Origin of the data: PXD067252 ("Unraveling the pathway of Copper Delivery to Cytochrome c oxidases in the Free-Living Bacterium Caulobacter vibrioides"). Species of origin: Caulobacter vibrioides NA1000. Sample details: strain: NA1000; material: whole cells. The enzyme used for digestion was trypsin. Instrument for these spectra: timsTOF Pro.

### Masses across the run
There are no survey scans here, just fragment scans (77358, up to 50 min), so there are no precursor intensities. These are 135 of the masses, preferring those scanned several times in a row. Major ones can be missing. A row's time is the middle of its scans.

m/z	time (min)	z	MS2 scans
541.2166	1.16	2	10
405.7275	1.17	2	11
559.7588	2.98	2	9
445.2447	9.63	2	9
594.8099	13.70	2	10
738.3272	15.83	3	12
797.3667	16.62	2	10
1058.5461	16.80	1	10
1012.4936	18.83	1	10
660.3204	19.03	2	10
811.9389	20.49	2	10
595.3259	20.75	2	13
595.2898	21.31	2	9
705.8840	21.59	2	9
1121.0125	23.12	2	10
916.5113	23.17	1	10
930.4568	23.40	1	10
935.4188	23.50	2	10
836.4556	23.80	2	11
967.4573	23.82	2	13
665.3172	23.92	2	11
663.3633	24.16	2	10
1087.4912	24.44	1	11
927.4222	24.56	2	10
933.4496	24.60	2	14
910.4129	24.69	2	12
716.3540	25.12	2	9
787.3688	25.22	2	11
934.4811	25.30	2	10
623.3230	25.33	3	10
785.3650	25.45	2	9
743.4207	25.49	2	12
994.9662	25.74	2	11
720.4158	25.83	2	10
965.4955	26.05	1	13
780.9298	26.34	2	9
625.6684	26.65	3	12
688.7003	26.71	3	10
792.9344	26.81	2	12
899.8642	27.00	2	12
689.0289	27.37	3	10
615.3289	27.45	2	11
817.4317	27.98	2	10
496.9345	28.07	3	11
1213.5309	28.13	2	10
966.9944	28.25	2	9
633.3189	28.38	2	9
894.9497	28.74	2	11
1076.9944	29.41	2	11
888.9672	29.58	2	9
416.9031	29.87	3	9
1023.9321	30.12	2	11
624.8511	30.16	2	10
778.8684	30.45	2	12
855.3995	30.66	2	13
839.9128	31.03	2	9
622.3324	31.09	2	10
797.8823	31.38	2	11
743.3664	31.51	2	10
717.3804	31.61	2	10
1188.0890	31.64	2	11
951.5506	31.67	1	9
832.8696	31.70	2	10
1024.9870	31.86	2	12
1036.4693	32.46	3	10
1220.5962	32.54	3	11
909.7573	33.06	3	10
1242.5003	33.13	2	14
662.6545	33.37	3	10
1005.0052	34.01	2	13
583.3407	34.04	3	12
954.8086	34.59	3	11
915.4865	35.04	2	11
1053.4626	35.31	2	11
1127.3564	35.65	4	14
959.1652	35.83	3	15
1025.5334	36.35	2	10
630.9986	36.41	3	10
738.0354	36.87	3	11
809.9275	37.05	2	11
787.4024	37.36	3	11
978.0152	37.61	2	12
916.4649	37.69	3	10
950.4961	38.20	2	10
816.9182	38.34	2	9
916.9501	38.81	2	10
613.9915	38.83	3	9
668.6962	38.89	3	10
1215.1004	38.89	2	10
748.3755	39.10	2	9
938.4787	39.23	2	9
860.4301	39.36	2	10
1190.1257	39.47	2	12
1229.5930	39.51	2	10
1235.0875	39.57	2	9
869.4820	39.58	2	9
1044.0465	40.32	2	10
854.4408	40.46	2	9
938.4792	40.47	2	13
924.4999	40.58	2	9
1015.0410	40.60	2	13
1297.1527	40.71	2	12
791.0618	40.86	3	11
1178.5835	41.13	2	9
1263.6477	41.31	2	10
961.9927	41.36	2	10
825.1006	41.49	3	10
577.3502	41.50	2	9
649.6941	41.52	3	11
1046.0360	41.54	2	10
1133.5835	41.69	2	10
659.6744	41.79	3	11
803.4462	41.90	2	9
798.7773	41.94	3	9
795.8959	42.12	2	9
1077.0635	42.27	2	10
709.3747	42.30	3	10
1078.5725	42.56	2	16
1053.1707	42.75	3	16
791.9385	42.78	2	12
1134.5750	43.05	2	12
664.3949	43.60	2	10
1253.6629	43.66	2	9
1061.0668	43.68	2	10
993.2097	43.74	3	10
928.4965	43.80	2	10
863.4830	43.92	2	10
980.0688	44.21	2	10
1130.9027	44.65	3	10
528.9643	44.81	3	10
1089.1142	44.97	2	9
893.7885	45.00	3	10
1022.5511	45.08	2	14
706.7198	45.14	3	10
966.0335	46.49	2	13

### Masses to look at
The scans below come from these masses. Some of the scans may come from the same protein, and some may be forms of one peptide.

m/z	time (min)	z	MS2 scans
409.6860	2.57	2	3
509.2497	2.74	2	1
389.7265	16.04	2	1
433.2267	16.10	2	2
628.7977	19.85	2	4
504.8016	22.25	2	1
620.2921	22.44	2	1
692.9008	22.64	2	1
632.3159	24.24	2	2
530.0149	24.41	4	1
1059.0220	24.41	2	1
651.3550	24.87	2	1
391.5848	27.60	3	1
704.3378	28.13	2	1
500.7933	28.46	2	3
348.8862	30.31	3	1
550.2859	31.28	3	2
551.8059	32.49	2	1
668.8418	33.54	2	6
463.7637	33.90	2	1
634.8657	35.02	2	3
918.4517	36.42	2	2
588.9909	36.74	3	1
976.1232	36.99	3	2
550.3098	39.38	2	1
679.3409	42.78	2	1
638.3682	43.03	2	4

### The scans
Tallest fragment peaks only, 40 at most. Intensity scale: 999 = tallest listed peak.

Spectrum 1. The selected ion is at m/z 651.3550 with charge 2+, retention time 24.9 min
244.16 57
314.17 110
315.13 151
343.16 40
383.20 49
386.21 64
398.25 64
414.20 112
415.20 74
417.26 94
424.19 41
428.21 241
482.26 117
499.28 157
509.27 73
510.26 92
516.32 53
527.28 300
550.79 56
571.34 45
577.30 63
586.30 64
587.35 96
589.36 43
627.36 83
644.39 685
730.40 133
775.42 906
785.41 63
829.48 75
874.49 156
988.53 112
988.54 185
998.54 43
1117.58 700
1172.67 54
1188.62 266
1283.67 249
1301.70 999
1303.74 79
Fragment ions:
| m/z | ion |
|---|---|
| 1301.70 | prec+ |
| 775.42 | y7+ |
| 1117.58 | y10+ |
| 644.39 | y6+ |
| 527.28 | b5+ |
| 1188.62 | y11+ |
| 428.21 | b4+ |
| 988.54 | y9+ |
| 499.28 | a5+ |
| 874.49 | y8+ |
| 315.13 | int. AEN |
| 314.17 | b3+ |
| 587.35 | y5+ |
| 417.26 | y3+ |
| 510.26 | b5-NH3+ |
| 627.36 | y6-NH3+ |
| 509.27 | b5-H2O+ |
| 586.30 | y11-NH3++ |
| 550.79 | y10-NH3++ |
| 516.32 | y4+ |
Putative peptide: LAENVMGAVNKR
Assignment confidence: high, 99%
Alternative assignments: nothing close
From: Uncharacterized protein (CCNA_00236, A0A0H3C339)

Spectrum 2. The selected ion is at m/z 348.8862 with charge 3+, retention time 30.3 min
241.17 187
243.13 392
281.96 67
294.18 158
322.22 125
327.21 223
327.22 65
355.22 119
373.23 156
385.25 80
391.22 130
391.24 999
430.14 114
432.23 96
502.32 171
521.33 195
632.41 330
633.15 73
Fragment ions:
| m/z | ion |
|---|---|
| 391.24 | y3+ |
| 243.13 | b2+ |
| 632.41 | y5+ |
| 294.18 | y2+ |
| 373.23 | y3-H2O+ |
Putative peptide: IEAVIKPFK
Assignment confidence: high, 99%
Alternative assignments: nothing close
From: Nitrogen regulatory protein P-II (glnB, A0A0H3C8U4)

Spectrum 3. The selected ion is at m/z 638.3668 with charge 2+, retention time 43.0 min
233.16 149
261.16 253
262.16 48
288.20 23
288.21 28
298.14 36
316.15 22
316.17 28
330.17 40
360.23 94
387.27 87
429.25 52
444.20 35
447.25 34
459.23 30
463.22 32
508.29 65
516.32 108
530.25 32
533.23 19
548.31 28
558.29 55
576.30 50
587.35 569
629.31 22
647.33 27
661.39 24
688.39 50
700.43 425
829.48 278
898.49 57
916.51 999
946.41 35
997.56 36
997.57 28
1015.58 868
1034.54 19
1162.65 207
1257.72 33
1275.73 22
Fragment ions:
| m/z | ion |
|---|---|
| 916.51 | y8+ |
| 1015.58 | y9+ |
| 587.35 | y5+ |
| 700.43 | y6+ |
| 829.48 | y7+ |
| 261.16 | b2+ |
| 1162.65 | y10+ |
| 233.16 | a2+ |
| 516.32 | y4+ |
| 360.23 | b3+ |
| 387.27 | y3+ |
| 508.29 | y9++ |
| 898.49 | y8-H2O+ |
| 558.29 | b5-H2O+ |
| 429.25 | b4-H2O+ |
| 576.30 | b5+ |
| 330.17 | int. SEI |
| 447.25 | b4+ |
| 463.22 | int. FVSE |
| 548.31 | a5+ |
| 997.57 | y9-H2O+ |
| 288.21 | y2+ |
| 316.15 | int. VSE |
| 1275.73 | prec+ |
Putative peptide: IFVSEIAEVIR
Assignment confidence: high, 99%
Alternative assignments: nothing close
From: Nitrogen regulatory protein P-II (glnB, A0A0H3C8U4)

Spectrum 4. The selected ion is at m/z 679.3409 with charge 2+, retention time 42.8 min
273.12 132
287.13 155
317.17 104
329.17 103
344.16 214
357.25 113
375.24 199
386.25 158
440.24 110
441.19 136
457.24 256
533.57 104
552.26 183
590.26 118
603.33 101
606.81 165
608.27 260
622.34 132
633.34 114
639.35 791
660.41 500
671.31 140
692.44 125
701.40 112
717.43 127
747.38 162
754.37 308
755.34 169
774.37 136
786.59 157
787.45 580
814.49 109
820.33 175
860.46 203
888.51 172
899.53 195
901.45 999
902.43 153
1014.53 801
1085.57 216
Fragment ions:
| m/z | ion |
|---|---|
| 901.45 | y7+ |
| 1014.53 | y8+ |
| 639.35 | y5+ |
| 754.37 | y6+ |
| 457.24 | b6+ |
| 1085.57 | y9+ |
| 344.16 | b5+ |
| 606.81 | y11-NH3++ |
| 287.13 | int. ASGA |
| 273.12 | b4+ |
Putative peptide: GASGALFDPTFFK
Assignment confidence: fairly high, 90%
Alternative assignments: nothing close
From: ATP-binding protein (CC_1031, Q9A9F7)

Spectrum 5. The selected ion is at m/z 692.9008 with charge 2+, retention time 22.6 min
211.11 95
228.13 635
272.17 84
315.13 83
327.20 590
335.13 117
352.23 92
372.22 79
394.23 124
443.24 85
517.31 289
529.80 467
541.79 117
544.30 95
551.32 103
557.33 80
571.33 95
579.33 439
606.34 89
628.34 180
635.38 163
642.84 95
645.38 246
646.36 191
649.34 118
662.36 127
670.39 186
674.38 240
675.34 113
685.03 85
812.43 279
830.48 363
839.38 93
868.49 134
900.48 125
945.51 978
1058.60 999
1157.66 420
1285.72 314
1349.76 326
Fragment ions: none made
Putative peptide: no confident match

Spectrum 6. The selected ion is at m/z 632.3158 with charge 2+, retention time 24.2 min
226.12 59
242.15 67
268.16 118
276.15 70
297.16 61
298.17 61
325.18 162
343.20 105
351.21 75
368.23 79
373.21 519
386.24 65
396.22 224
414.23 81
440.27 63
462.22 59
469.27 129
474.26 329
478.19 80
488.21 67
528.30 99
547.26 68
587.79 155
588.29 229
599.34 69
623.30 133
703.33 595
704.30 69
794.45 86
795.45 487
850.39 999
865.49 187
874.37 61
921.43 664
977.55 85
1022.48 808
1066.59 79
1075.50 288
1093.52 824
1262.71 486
Fragment ions:
| m/z | ion |
|---|---|
| 850.39 | y7+ |
| 1093.52 | y10+ |
| 1022.48 | y9+ |
| 921.43 | y8+ |
| 703.33 | y6+ |
| 373.21 | y3+ |
| 474.26 | y4+ |
| 1075.50 | y10-H2O+ |
| 588.29 | y11-NH3++ |
| 396.22 | b5-H2O+ |
| 325.18 | b4-H2O+ |
| 587.79 | y11-H2O++ |
| 343.20 | b4+ |
| 414.23 | b5+ |
| 478.19 | int. FNDT |
| 276.15 | y2+ |
| 547.26 | y10++ |
| 242.15 | b3+ |
| 386.24 | a5+ |
Putative peptide: AVATAFNDTPEK
Assignment confidence: high, 99%
Alternative assignments: nothing close
From: 3-oxoacyl-[acyl-carrier-protein] synthase 2 (CCNA_01750, A0A0H3CA77)

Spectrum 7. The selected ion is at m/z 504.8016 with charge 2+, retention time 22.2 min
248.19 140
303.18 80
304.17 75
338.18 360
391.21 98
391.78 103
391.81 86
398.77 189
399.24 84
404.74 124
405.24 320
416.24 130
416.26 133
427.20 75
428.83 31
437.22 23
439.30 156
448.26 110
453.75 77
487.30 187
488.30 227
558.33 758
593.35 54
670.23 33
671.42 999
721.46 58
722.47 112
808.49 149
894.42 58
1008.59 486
Fragment ions:
| m/z | ion |
|---|---|
| 671.42 | y6+ |
| 558.33 | y5+ |
| 1008.59 | prec+ |
| 338.18 | b3+ |
| 487.30 | y4+ |
| 808.49 | y7+ |
| 416.26 | y3+ |
| 404.74 | y7++ |
| 448.26 | y8++ |
| 399.24 | y3-NH3+ |
| 303.18 | y2+ |
| 593.35 | b6+ |
Putative peptide: LSHLAALQR
Assignment confidence: high, 99%
Alternative assignments: nothing close
From: Uncharacterized protein (CCNA_00236, A0A0H3C339)

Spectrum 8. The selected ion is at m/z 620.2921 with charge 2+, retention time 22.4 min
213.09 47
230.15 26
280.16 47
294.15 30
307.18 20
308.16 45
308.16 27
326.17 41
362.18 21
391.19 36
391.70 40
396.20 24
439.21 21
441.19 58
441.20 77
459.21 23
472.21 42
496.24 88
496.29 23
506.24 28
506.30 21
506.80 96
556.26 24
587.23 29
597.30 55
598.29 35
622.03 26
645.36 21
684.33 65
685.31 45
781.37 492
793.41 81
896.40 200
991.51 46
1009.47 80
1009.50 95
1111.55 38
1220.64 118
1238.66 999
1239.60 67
Fragment ions:
| m/z | ion |
|---|---|
| 781.37 | y7+ |
| 896.40 | y8+ |
| 496.24 | y4+ |
| 1009.47 | y9+ |
| 441.20 | b4-H2O+ |
| 684.33 | y6+ |
| 597.30 | y5+ |
| 213.09 | b2-H2O+ |
| 326.17 | b3-H2O+ |
| 391.19 | y7++ |
| 556.26 | b5+ |
| 459.21 | b4+ |
| 439.21 | y3+ |
Putative peptide: ETLDPSTGEYK
Assignment confidence: high, 99%
Alternative assignments: nothing close
From: Uncharacterized protein (CCNA_00236, A0A0H3C339)

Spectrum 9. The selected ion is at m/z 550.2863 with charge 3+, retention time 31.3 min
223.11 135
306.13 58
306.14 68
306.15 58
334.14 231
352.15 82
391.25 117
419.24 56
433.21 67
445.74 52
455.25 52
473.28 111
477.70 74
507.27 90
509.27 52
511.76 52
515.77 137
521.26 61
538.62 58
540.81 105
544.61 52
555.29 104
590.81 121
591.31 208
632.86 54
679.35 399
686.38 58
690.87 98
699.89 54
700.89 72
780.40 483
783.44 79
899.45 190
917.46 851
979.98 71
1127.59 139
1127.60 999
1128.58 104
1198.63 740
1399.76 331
Fragment ions:
| m/z | ion |
|---|---|
| 917.46 | y8+ |
| 1198.63 | y11+ |
| 780.40 | y7+ |
| 679.35 | y6+ |
| 334.14 | b3-H2O+ |
| 591.31 | y11-NH3++ |
| 899.45 | y8-H2O+ |
| 1127.59 | y10+ |
| 515.77 | y9++ |
| 223.11 | a2+ |
| 590.81 | y11-H2O++ |
| 555.29 | y10-H2O++ |
| 1128.58 | b11+ |
| 690.87 | y13-H2O++ |
| 507.27 | y9-NH3++ |
| 352.15 | b3+ |
| 433.21 | b4-H2O+ |
| 419.24 | int. APLH |
| 699.89 | y13++ |
| 544.61 | prec-NH3+++ |
Putative peptide: SYTVAPLHTSAFQAR
Assignment confidence: high, 99%
Alternative assignments: nothing close
From: O-antigen polymerase (CCNA_00164, A0A0H3C5B6)

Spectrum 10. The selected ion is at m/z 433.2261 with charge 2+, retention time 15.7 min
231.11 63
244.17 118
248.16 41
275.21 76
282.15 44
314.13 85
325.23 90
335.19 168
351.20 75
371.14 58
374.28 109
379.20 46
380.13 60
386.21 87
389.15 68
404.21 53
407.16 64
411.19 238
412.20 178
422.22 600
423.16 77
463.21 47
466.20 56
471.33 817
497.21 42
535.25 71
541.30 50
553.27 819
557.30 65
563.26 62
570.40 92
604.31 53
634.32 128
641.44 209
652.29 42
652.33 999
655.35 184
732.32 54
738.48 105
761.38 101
Fragment ions:
| m/z | ion |
|---|---|
| 652.33 | y6+ |
| 553.27 | y5+ |
| 422.22 | y4+ |
| 335.19 | y3+ |
| 634.32 | y6-H2O+ |
| 535.25 | y5-H2O+ |
| 407.16 | int. MSST |
| 231.11 | int. VM |
| 404.21 | y4-H2O+ |
| 248.16 | y2+ |
Putative peptide: NVVMSSTK
Assignment confidence: high, 99%
Alternative assignments: nothing close
From: 3-oxoacyl-[acyl-carrier-protein] synthase 2 (CCNA_01750, A0A0H3CA77)

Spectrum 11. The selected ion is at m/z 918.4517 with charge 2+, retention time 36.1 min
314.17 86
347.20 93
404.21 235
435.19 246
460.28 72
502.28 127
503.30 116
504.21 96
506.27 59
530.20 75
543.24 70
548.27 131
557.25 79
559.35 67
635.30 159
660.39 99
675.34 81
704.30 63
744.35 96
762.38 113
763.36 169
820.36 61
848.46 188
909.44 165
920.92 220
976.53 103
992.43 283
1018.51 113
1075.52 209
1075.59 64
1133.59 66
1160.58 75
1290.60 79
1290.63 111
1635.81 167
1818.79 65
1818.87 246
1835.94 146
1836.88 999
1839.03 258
Fragment ions:
| m/z | ion |
|---|---|
| 848.46 | y8+ |
| 1635.81 | y15+ |
| 909.44 | prec-H2O++ |
| 976.53 | y9+ |
| 660.39 | y6+ |
| 347.20 | y3+ |
| 314.17 | b3+ |
| 557.25 | b5+ |
| 460.28 | y4+ |
| 559.35 | y5+ |
| 1075.59 | y10+ |
| 704.30 | b6+ |
Putative peptide: EALQDM(+15.99)GVQGMTVLEAK
Assignment confidence: high, 99%
Alternative assignments: nothing close
From: Nitrogen regulatory protein P-II (glnB, A0A0H3C8U4)
Apparently also in the isolation window: TAFDLSQGGESELVEAGK/2 at m/z 919.45, with y4+ 404.21, b4+ 435.19, b5+ 548.27, b7+ 763.36, y10+ 1018.51, y11+ 1075.52, y13+ 1290.63

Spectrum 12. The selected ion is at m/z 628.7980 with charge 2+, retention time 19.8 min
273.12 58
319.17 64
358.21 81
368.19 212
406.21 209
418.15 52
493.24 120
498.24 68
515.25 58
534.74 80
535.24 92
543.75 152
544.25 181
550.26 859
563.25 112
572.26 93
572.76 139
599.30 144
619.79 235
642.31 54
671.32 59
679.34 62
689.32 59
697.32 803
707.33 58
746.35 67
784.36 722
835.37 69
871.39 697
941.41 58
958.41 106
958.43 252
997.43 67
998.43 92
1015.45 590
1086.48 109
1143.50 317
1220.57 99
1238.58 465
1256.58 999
Fragment ions:
| m/z | ion |
|---|---|
| 1256.58 | prec+ |
| 550.26 | y6+ |
| 697.32 | y7+ |
| 784.36 | y8+ |
| 871.39 | y9+ |
| 1015.45 | y11+ |
| 1143.50 | y13+ |
| 958.43 | y10+ |
| 619.79 | prec-H2O++ |
| 368.19 | b5-H2O+ |
| 406.21 | y4+ |
| 544.25 | y12++ M+1 |
| 543.75 | y12++ |
| 493.24 | y5+ |
| 563.25 | y13-H2O++ |
| 1086.48 | y12+ |
| 572.26 | y13++ |
| 535.24 | y12-H2O++ M+1 |
| 998.43 | y11-NH3+ |
| 534.74 | y12-H2O++ |
| 746.35 | b9-H2O+ |
| 997.43 | y11-H2O+ |
| 319.17 | y3+ |
| 679.34 | a8+ |
| 689.32 | b8-H2O+ |
| 273.12 | int. GAGS |
| 707.33 | b8+ |
| 941.41 | y10-NH3+ |
Putative peptide: LGAGSSSFGSSGSR
Assignment confidence: high, 99%
Alternative assignments: nothing close
From: O-antigen polymerase (CCNA_00164, A0A0H3C5B6)

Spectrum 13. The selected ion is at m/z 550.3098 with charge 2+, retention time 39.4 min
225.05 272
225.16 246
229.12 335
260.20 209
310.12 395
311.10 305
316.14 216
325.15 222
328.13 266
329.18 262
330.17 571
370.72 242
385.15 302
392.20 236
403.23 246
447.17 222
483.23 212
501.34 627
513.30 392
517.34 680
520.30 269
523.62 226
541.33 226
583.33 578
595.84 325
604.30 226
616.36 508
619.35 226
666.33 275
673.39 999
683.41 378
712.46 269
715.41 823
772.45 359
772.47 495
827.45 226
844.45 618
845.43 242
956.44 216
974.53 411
Fragment ions: none made
Putative peptide: unknown

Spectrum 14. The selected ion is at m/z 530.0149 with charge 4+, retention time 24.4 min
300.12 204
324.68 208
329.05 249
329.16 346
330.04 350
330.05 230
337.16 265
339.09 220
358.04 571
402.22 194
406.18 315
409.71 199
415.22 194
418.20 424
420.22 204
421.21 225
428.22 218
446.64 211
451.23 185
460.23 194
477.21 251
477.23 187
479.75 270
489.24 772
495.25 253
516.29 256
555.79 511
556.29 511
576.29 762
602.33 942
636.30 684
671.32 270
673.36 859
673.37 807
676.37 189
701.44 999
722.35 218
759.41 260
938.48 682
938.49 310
Fragment ions:
| m/z | ion |
|---|---|
| 602.33 | y6+ |
| 673.37 | y7+ |
| 489.24 | y5+ |
| 576.29 | b6+ |
| 938.48 | y10+ |
| 555.79 | y12++ |
| 556.29 | y12++ M+1 |
| 406.18 | b4+ |
| 671.32 | y14++ |
| 337.16 | int. GAHA |
| 477.21 | b5+ |
| 415.22 | b9-H2O++ |
Putative peptide: GPNHAVVTAC(+57.02)ATGAHAIGDAAR
Assignment confidence: fairly high, 90%
Alternative assignments: nothing close
From: 3-oxoacyl-[acyl-carrier-protein] synthase 2 (CCNA_01750, A0A0H3CA77)

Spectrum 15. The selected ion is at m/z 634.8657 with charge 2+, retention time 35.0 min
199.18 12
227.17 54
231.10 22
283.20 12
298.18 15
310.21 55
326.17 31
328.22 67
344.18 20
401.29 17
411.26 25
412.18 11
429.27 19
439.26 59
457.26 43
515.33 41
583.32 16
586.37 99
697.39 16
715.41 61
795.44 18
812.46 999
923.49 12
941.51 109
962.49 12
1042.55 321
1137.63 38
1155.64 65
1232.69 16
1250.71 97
Fragment ions:
| m/z | ion |
|---|---|
| 812.46 | y7+ |
| 1042.55 | y9+ |
| 941.51 | y8+ |
| 586.37 | y5+ |
| 328.22 | b3+ |
| 1155.64 | y10+ |
| 715.41 | y6+ |
| 439.26 | b4-H2O+ |
| 310.21 | b3-H2O+ |
| 227.17 | b2+ |
| 457.26 | b4+ |
| 515.33 | y4+ |
| 1137.63 | y10-H2O+ |
| 326.17 | int. LTE-H2O |
| 231.10 | int. TE |
| 344.18 | int. LTE |
| 429.27 | a4+ |
| 795.44 | y7-NH3+ |
| 401.29 | y3+ |
| 697.39 | y6-H2O+ |
| 199.18 | a2+ |
| 923.49 | y8-H2O+ |
| 412.18 | int. PEAN |
Putative peptide: ILTEPEANLIR
Assignment confidence: high, 99%
Alternative assignments: nothing close
From: ATP-dependent protease ATPase subunit HslU (hslU, B8GW06)

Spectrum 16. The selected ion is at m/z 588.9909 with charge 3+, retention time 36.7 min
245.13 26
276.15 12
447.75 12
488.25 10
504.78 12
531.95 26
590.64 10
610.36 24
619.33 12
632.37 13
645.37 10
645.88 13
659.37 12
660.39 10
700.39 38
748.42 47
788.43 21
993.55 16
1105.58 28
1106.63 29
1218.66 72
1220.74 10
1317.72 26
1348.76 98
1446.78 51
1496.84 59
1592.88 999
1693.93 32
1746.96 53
Fragment ions:
| m/z | ion |
|---|---|
| 1592.88 | y13+ |
| 1348.76 | y11+ |
| 748.42 | y12++ |
| 700.39 | y6+ |
| 1693.93 | y14+ |
| 1106.63 | y9+ |
| 245.13 | int. PF |
| 610.36 | y10++ |
| 788.43 | y13-NH3++ |
| 993.55 | y8+ |
| 276.15 | y2+ |
Putative peptide: ATPFELLHRPDLVEK
Assignment confidence: high, 99%
Alternative assignments: nothing close
From: Uncharacterized protein (CCNA_00236, A0A0H3C339)

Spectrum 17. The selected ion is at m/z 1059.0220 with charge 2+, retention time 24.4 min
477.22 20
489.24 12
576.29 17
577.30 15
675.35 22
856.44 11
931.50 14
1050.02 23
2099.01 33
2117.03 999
Same neutral mass as scan 14, at another charge and at about the same time. Shared peaks include that scan's b5+, b6+ and y5+.
Fragment ions:
| m/z | ion |
|---|---|
| 1050.02 | prec-H2O++ |
| 675.35 | b7+ |
| 477.22 | b5+ |
| 576.29 | b6+ |
| 489.24 | y5+ |
| 856.44 | y18++ |
Putative peptide: GPNHAVVTAC(+57.02)ATGAHAIGDAAR
Assignment confidence: low, 60%
Alternative assignments: nothing close
From: 3-oxoacyl-[acyl-carrier-protein] synthase 2 (CCNA_01750, A0A0H3CA77), if the peptide is right

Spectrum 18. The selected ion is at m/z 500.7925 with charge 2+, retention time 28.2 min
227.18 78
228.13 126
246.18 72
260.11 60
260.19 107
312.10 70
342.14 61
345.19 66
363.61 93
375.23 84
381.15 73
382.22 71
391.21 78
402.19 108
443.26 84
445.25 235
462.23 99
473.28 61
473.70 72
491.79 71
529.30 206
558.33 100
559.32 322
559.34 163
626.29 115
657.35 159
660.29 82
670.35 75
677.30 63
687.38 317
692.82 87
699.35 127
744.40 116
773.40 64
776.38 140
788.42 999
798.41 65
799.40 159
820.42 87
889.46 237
Fragment ions:
| m/z | ion |
|---|---|
| 788.42 | y7+ |
| 687.38 | y6+ |
| 445.25 | y4+ |
| 558.33 | y5+ |
| 443.26 | b4+ |
| 670.35 | y6-NH3+ |
| 491.79 | prec-H2O++ |
Putative peptide: VLTELNGVR
Assignment confidence: high, 98%
Alternative assignments: nothing close
From: Uncharacterized protein (CCNA_00236, A0A0H3C339)

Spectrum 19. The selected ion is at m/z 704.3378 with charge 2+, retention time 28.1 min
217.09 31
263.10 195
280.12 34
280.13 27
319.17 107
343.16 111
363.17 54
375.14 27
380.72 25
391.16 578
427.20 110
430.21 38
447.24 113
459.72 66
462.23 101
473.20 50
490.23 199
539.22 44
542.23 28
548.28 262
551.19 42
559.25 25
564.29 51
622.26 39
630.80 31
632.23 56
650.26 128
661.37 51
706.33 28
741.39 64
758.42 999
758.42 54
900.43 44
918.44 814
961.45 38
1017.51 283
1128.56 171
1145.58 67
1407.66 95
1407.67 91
Fragment ions:
| m/z | ion |
|---|---|
| 758.42 | y7+ |
| 918.44 | y8+ |
| 391.16 | b3+ |
| 1017.51 | y9+ |
| 548.28 | y5+ |
| 490.23 | b4+ |
| 263.10 | b2+ |
| 650.26 | b5+ |
| 447.24 | y4+ |
| 343.16 | int. DQV |
| 319.17 | y3+ |
| 462.23 | a4+ |
| 1407.67 | prec+ |
| 1145.58 | y10+ |
| 459.72 | y8++ |
| 741.39 | y7-NH3+ |
| 363.17 | a3+ |
| 564.29 | y10-H2O++ |
| 661.37 | y6+ |
| 473.20 | b4-NH3+ |
| 900.43 | y8-H2O+ |
| 961.45 | b8+ |
| 430.21 | y4-NH3+ |
| 630.80 | y11++ |
Putative peptide: FDQVC(+57.02)PLTQGSR
Assignment confidence: high, 99%
Alternative assignments: nothing close
From: Proline iminopeptidase (CCNA_01567, A0A0H3C8E6)

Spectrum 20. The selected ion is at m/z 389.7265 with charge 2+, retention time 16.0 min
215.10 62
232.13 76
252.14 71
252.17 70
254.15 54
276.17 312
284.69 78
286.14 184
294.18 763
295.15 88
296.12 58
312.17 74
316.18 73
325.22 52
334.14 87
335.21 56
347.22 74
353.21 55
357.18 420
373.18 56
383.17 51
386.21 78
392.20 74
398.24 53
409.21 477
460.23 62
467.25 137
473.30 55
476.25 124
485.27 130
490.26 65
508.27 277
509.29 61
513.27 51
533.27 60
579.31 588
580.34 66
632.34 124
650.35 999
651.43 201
Fragment ions:
| m/z | ion |
|---|---|
| 650.35 | y6+ |
| 294.18 | y2+ |
| 579.31 | y5+ |
| 409.21 | y3+ |
| 357.18 | int. AAVD |
| 276.17 | y2-H2O+ |
| 508.27 | y4+ |
| 286.14 | int. AVD |
| 485.27 | b5+ |
| 632.34 | b6+ |
| 490.26 | y4-H2O+ |
| 215.10 | int. VD |
| 353.21 | b4-NH3+ |
| 254.15 | b3-NH3+ |
Putative peptide: KAAVDFK
Assignment confidence: high, 99%
Alternative assignments: nothing close
From: O-antigen polymerase (CCNA_00164, A0A0H3C5B6)

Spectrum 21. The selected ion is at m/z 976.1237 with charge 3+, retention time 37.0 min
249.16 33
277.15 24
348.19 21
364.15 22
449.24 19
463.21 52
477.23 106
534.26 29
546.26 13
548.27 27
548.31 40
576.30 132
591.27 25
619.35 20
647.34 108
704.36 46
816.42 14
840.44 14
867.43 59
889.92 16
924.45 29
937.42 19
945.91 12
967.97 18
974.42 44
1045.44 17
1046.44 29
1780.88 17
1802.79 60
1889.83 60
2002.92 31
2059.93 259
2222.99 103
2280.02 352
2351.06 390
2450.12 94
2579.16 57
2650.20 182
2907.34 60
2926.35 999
Fragment ions:
| m/z | ion |
|---|---|
| 2926.35 | prec+ |
| 2351.06 | y24+ |
| 2280.02 | y23+ |
| 2059.93 | y21+ |
| 2650.20 | y27+ |
| 576.30 | b5+ |
| 647.34 | b6+ |
| 477.23 | b4+ |
| 2222.99 | y22+ |
| 2450.12 | y25+ |
| 1802.79 | y18+ |
| 1889.83 | y19+ |
| 867.43 | b8+ |
| 2579.16 | y26+ |
| 704.36 | b7+ |
| 974.42 | y10+ |
| 548.31 | a5+ |
| 249.16 | a2+ |
| 2002.92 | y20+ |
| 924.45 | b9+ |
| 277.15 | b2+ |
| 364.15 | int. YAE |
| 348.19 | b3+ |
| 619.35 | a6+ |
| 449.24 | a4+ |
| 967.97 | b19-H2O++ |
| 546.26 | y6+ |
Putative peptide: IYAEVAGYGLSGDAYHITAPSEDGEGGAR
Assignment confidence: high, 99%
Alternative assignments: nothing close
From: 3-oxoacyl-[acyl-carrier-protein] synthase 2 (CCNA_01750, A0A0H3CA77)

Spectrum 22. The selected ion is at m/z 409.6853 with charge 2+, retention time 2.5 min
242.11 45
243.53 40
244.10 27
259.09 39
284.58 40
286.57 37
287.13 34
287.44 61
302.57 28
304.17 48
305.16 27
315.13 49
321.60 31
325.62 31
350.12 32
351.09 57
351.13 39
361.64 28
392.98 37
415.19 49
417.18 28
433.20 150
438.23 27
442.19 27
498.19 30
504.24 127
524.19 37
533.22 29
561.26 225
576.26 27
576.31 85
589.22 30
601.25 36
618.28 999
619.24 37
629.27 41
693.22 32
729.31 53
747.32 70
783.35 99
Fragment ions:
| m/z | ion |
|---|---|
| 618.28 | y6+ |
| 561.26 | y5+ |
| 433.20 | y3+ |
| 504.24 | y4+ |
| 747.32 | y7+ |
| 729.31 | y7-H2O+ |
| 315.13 | b4+ |
| 415.19 | y3-H2O+ |
| 259.09 | int. EE |
| 601.25 | y6-NH3+ |
| 287.13 | y2-NH3+ |
Putative peptide: AEGGAEER
Assignment confidence: high, 99%
Alternative assignments: nothing close
From: ATP-dependent protease ATPase subunit HslU (hslU, B8GW06)

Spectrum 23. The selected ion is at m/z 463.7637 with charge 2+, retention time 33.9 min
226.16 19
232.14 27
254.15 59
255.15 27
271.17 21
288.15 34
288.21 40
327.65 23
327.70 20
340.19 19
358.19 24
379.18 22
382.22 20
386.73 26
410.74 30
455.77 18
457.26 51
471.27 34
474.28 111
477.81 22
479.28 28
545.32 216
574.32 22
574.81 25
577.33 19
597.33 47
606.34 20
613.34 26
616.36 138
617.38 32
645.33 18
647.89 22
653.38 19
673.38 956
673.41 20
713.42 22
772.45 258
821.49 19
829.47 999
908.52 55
Fragment ions:
| m/z | ion |
|---|---|
| 829.47 | y8+ |
| 673.38 | y6+ |
| 772.45 | y7+ |
| 545.32 | y4+ |
| 616.36 | y5+ |
| 474.28 | y3+ |
| 254.15 | b3+ |
| 457.26 | y3-NH3+ |
| 288.21 | y2+ |
| 386.73 | y7++ |
| 271.17 | y2-NH3+ |
| 382.22 | b5+ |
| 226.16 | a3+ |
Putative peptide: PGVGAAWLR
Assignment confidence: high, 99%
Alternative assignments: nothing close
From: O-antigen polymerase (CCNA_00164, A0A0H3C5B6)

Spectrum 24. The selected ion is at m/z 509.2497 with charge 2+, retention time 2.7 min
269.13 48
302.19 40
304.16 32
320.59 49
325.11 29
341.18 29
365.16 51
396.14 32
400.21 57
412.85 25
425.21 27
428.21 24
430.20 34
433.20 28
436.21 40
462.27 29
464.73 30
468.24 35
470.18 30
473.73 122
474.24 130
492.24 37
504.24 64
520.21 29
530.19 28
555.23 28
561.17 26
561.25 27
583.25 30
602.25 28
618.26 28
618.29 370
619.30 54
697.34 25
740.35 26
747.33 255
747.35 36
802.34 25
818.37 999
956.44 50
Relative to scan 22, this peptide measures about 199.13 Da heavier. The peaks in common include that scan's y3+, y4+, y6+ and y7+.
Fragment ions:
| m/z | ion |
|---|---|
| 818.37 | y8+ |
| 618.29 | y6+ |
| 747.33 | y7+ |
| 474.24 | y9++ M+1 |
| 473.73 | y9++ |
| 504.24 | y4+ |
| 365.16 | y7-H2O++ |
| 304.16 | y2+ |
| 464.73 | y9-H2O++ |
| 433.20 | y3+ |
Putative peptide: AKAEGGAEER
Assignment confidence: high, 99%
Alternative assignments: nothing close
From: ATP-dependent protease ATPase subunit HslU (hslU, B8GW06)

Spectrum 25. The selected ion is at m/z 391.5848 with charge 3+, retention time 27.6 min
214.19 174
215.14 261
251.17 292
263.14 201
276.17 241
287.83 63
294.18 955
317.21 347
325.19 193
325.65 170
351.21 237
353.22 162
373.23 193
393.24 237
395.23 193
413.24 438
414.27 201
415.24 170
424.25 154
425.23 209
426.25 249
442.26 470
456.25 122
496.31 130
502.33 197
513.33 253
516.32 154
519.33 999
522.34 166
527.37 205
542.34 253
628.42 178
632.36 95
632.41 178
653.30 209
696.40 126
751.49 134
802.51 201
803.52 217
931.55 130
Compared with scan 2, this peptide measures about 128.10 Da heavier. Shared peaks include scan 2's y2+ and y5+. Shifted by that mass: scan 2's y3+ to 519.33 (y4+ here).
Fragment ions:
| m/z | ion |
|---|---|
| 519.33 | y4+ |
| 294.18 | y2+ |
| 442.26 | b4+ |
| 276.17 | y2-H2O+ |
| 425.23 | b4-NH3+ |
| 414.27 | a4+ |
| 802.51 | y7+ |
| 632.41 | y5+ |
| 214.19 | a2+ |
| 353.22 | b3-H2O+ |
| 424.25 | b4-H2O+ |
| 931.55 | y8+ |
Putative peptide: KIEAVIKPFK
Assignment confidence: high, 98%
Alternative assignments: nothing close
From: Nitrogen regulatory protein P-II (glnB, A0A0H3C8U4)

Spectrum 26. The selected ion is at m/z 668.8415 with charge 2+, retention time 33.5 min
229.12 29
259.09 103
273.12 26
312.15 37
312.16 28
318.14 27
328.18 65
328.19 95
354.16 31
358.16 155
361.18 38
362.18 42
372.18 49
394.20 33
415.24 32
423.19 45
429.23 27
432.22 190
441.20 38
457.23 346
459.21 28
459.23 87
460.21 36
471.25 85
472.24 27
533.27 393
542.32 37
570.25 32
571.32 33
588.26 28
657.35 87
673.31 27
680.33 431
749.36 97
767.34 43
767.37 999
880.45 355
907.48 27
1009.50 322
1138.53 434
Fragment ions:
| m/z | ion |
|---|---|
| 767.37 | y7+ |
| 1138.53 | y10+ |
| 680.33 | y6+ |
| 533.27 | y5+ |
| 880.45 | y8+ |
| 457.23 | b4+ |
| 1009.50 | y9+ |
| 432.22 | y4+ |
| 358.16 | int. VEE |
| 259.09 | int. EE |
| 749.36 | y7-H2O+ |
| 328.19 | b3+ |
| 657.35 | b6+ |
| 361.18 | y3+ |
| 229.12 | int. VE |
| 459.21 | int. EEIS |
| 273.12 | y2-NH3+ |
Putative peptide: VVEEISFTAADR
Assignment confidence: high, 99%
Alternative assignments: nothing close
From: ATP-dependent protease ATPase subunit HslU (hslU, B8GW06)

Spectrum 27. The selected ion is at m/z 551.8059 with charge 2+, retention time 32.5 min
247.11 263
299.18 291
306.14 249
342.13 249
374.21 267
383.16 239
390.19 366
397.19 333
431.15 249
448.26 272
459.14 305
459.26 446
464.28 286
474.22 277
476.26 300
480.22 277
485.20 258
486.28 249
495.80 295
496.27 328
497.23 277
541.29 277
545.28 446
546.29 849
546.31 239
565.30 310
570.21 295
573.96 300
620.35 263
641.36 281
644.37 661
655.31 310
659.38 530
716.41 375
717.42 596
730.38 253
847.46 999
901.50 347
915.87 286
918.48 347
Fragment ions:
| m/z | ion |
|---|---|
| 847.46 | y9+ |
| 546.29 | y6+ |
| 659.38 | y7+ |
| 716.41 | y8+ |
| 918.48 | y10+ |
| 641.36 | y7-H2O+ |
| 374.21 | y4+ |
Putative peptide: ALAMGLTAAAGR
Assignment confidence: high, 99%
Alternative assignments: nothing close
From: Uncharacterized protein (CCNA_00236, A0A0H3C339)

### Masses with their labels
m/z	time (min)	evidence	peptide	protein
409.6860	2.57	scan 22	AEGGAEER	hslU
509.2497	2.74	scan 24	AKAEGGAEER	hslU
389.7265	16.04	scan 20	KAAVDFK	O-antigen polymerase (A0A0H3C5B6)
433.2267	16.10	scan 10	NVVMSSTK	3-oxoacyl-[acyl-carrier-protein] synthase 2 (A0A0H3CA77)
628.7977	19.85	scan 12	LGAGSSSFGSSGSR	O-antigen polymerase (A0A0H3C5B6)
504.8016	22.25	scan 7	LSHLAALQR	Uncharacterized protein (A0A0H3C339)
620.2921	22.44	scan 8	ETLDPSTGEYK	Uncharacterized protein (A0A0H3C339)
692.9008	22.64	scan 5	no label	-
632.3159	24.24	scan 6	AVATAFNDTPEK	3-oxoacyl-[acyl-carrier-protein] synthase 2 (A0A0H3CA77)
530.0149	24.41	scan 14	GPNHAVVTAC(+57.02)ATGAHAIGDAAR	3-oxoacyl-[acyl-carrier-protein] synthase 2 (A0A0H3CA77)
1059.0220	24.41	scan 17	GPNHAVVTAC(+57.02)ATGAHAIGDAAR (uncertain)	3-oxoacyl-[acyl-carrier-protein] synthase 2 (A0A0H3CA77), if the peptide is right
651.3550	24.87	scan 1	LAENVMGAVNKR	Uncharacterized protein (A0A0H3C339)
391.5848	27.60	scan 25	KIEAVIKPFK	glnB
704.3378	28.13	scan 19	FDQVC(+57.02)PLTQGSR	Proline iminopeptidase (A0A0H3C8E6)
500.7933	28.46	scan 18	VLTELNGVR	Uncharacterized protein (A0A0H3C339)
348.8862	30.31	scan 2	IEAVIKPFK	glnB
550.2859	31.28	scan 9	SYTVAPLHTSAFQAR	O-antigen polymerase (A0A0H3C5B6)
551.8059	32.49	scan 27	ALAMGLTAAAGR	Uncharacterized protein (A0A0H3C339)
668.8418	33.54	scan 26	VVEEISFTAADR	hslU
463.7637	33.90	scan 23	PGVGAAWLR	O-antigen polymerase (A0A0H3C5B6)
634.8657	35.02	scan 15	ILTEPEANLIR	hslU
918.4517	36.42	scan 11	EALQDM(+15.99)GVQGMTVLEAK	glnB
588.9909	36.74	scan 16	ATPFELLHRPDLVEK	Uncharacterized protein (A0A0H3C339)
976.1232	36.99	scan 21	IYAEVAGYGLSGDAYHITAPSEDGEGGAR	3-oxoacyl-[acyl-carrier-protein] synthase 2 (A0A0H3CA77)
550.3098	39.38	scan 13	no label	-
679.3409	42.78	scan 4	GASGALFDPTFFK	ATP-binding protein (Q9A9F7)
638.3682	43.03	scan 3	IFVSEIAEVIR	glnB

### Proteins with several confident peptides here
- Scans 1, 7, 8, 16, 18 and 27: 6 peptides of Uncharacterized protein (CCNA_00236, A0A0H3C339). These scans cover residues 51-61, 115-129, 334-342, 358-369, 413-424 and 454-462 of its 565 residues.
- Scans 2, 3, 11 and 25: 4 peptides of Nitrogen regulatory protein P-II (glnB, A0A0H3C8U4). These scans cover residues 3-12, 18-34 and 91-101 of its 112 residues.
- Scans 6, 10, 14 and 21: 4 peptides of 3-oxoacyl-[acyl-carrier-protein] synthase 2 (CCNA_01750, A0A0H3CA77). These scans cover residues 168-189, 221-232, 268-296 and 342-349 of its 426 residues. Scan 17 may belong here too.
- Scans 9, 12, 20 and 23: 4 peptides of O-antigen polymerase (CCNA_00164, A0A0H3C5B6). These scans cover residues 7-20, 531-546 and 560-574 of its 641 residues.
- Scans 15, 22, 24 and 26: 4 peptides of ATP-dependent protease ATPase subunit HslU (hslU, B8GW06). These scans cover residues 121-130, 330-340 and 389-400 of its 430 residues.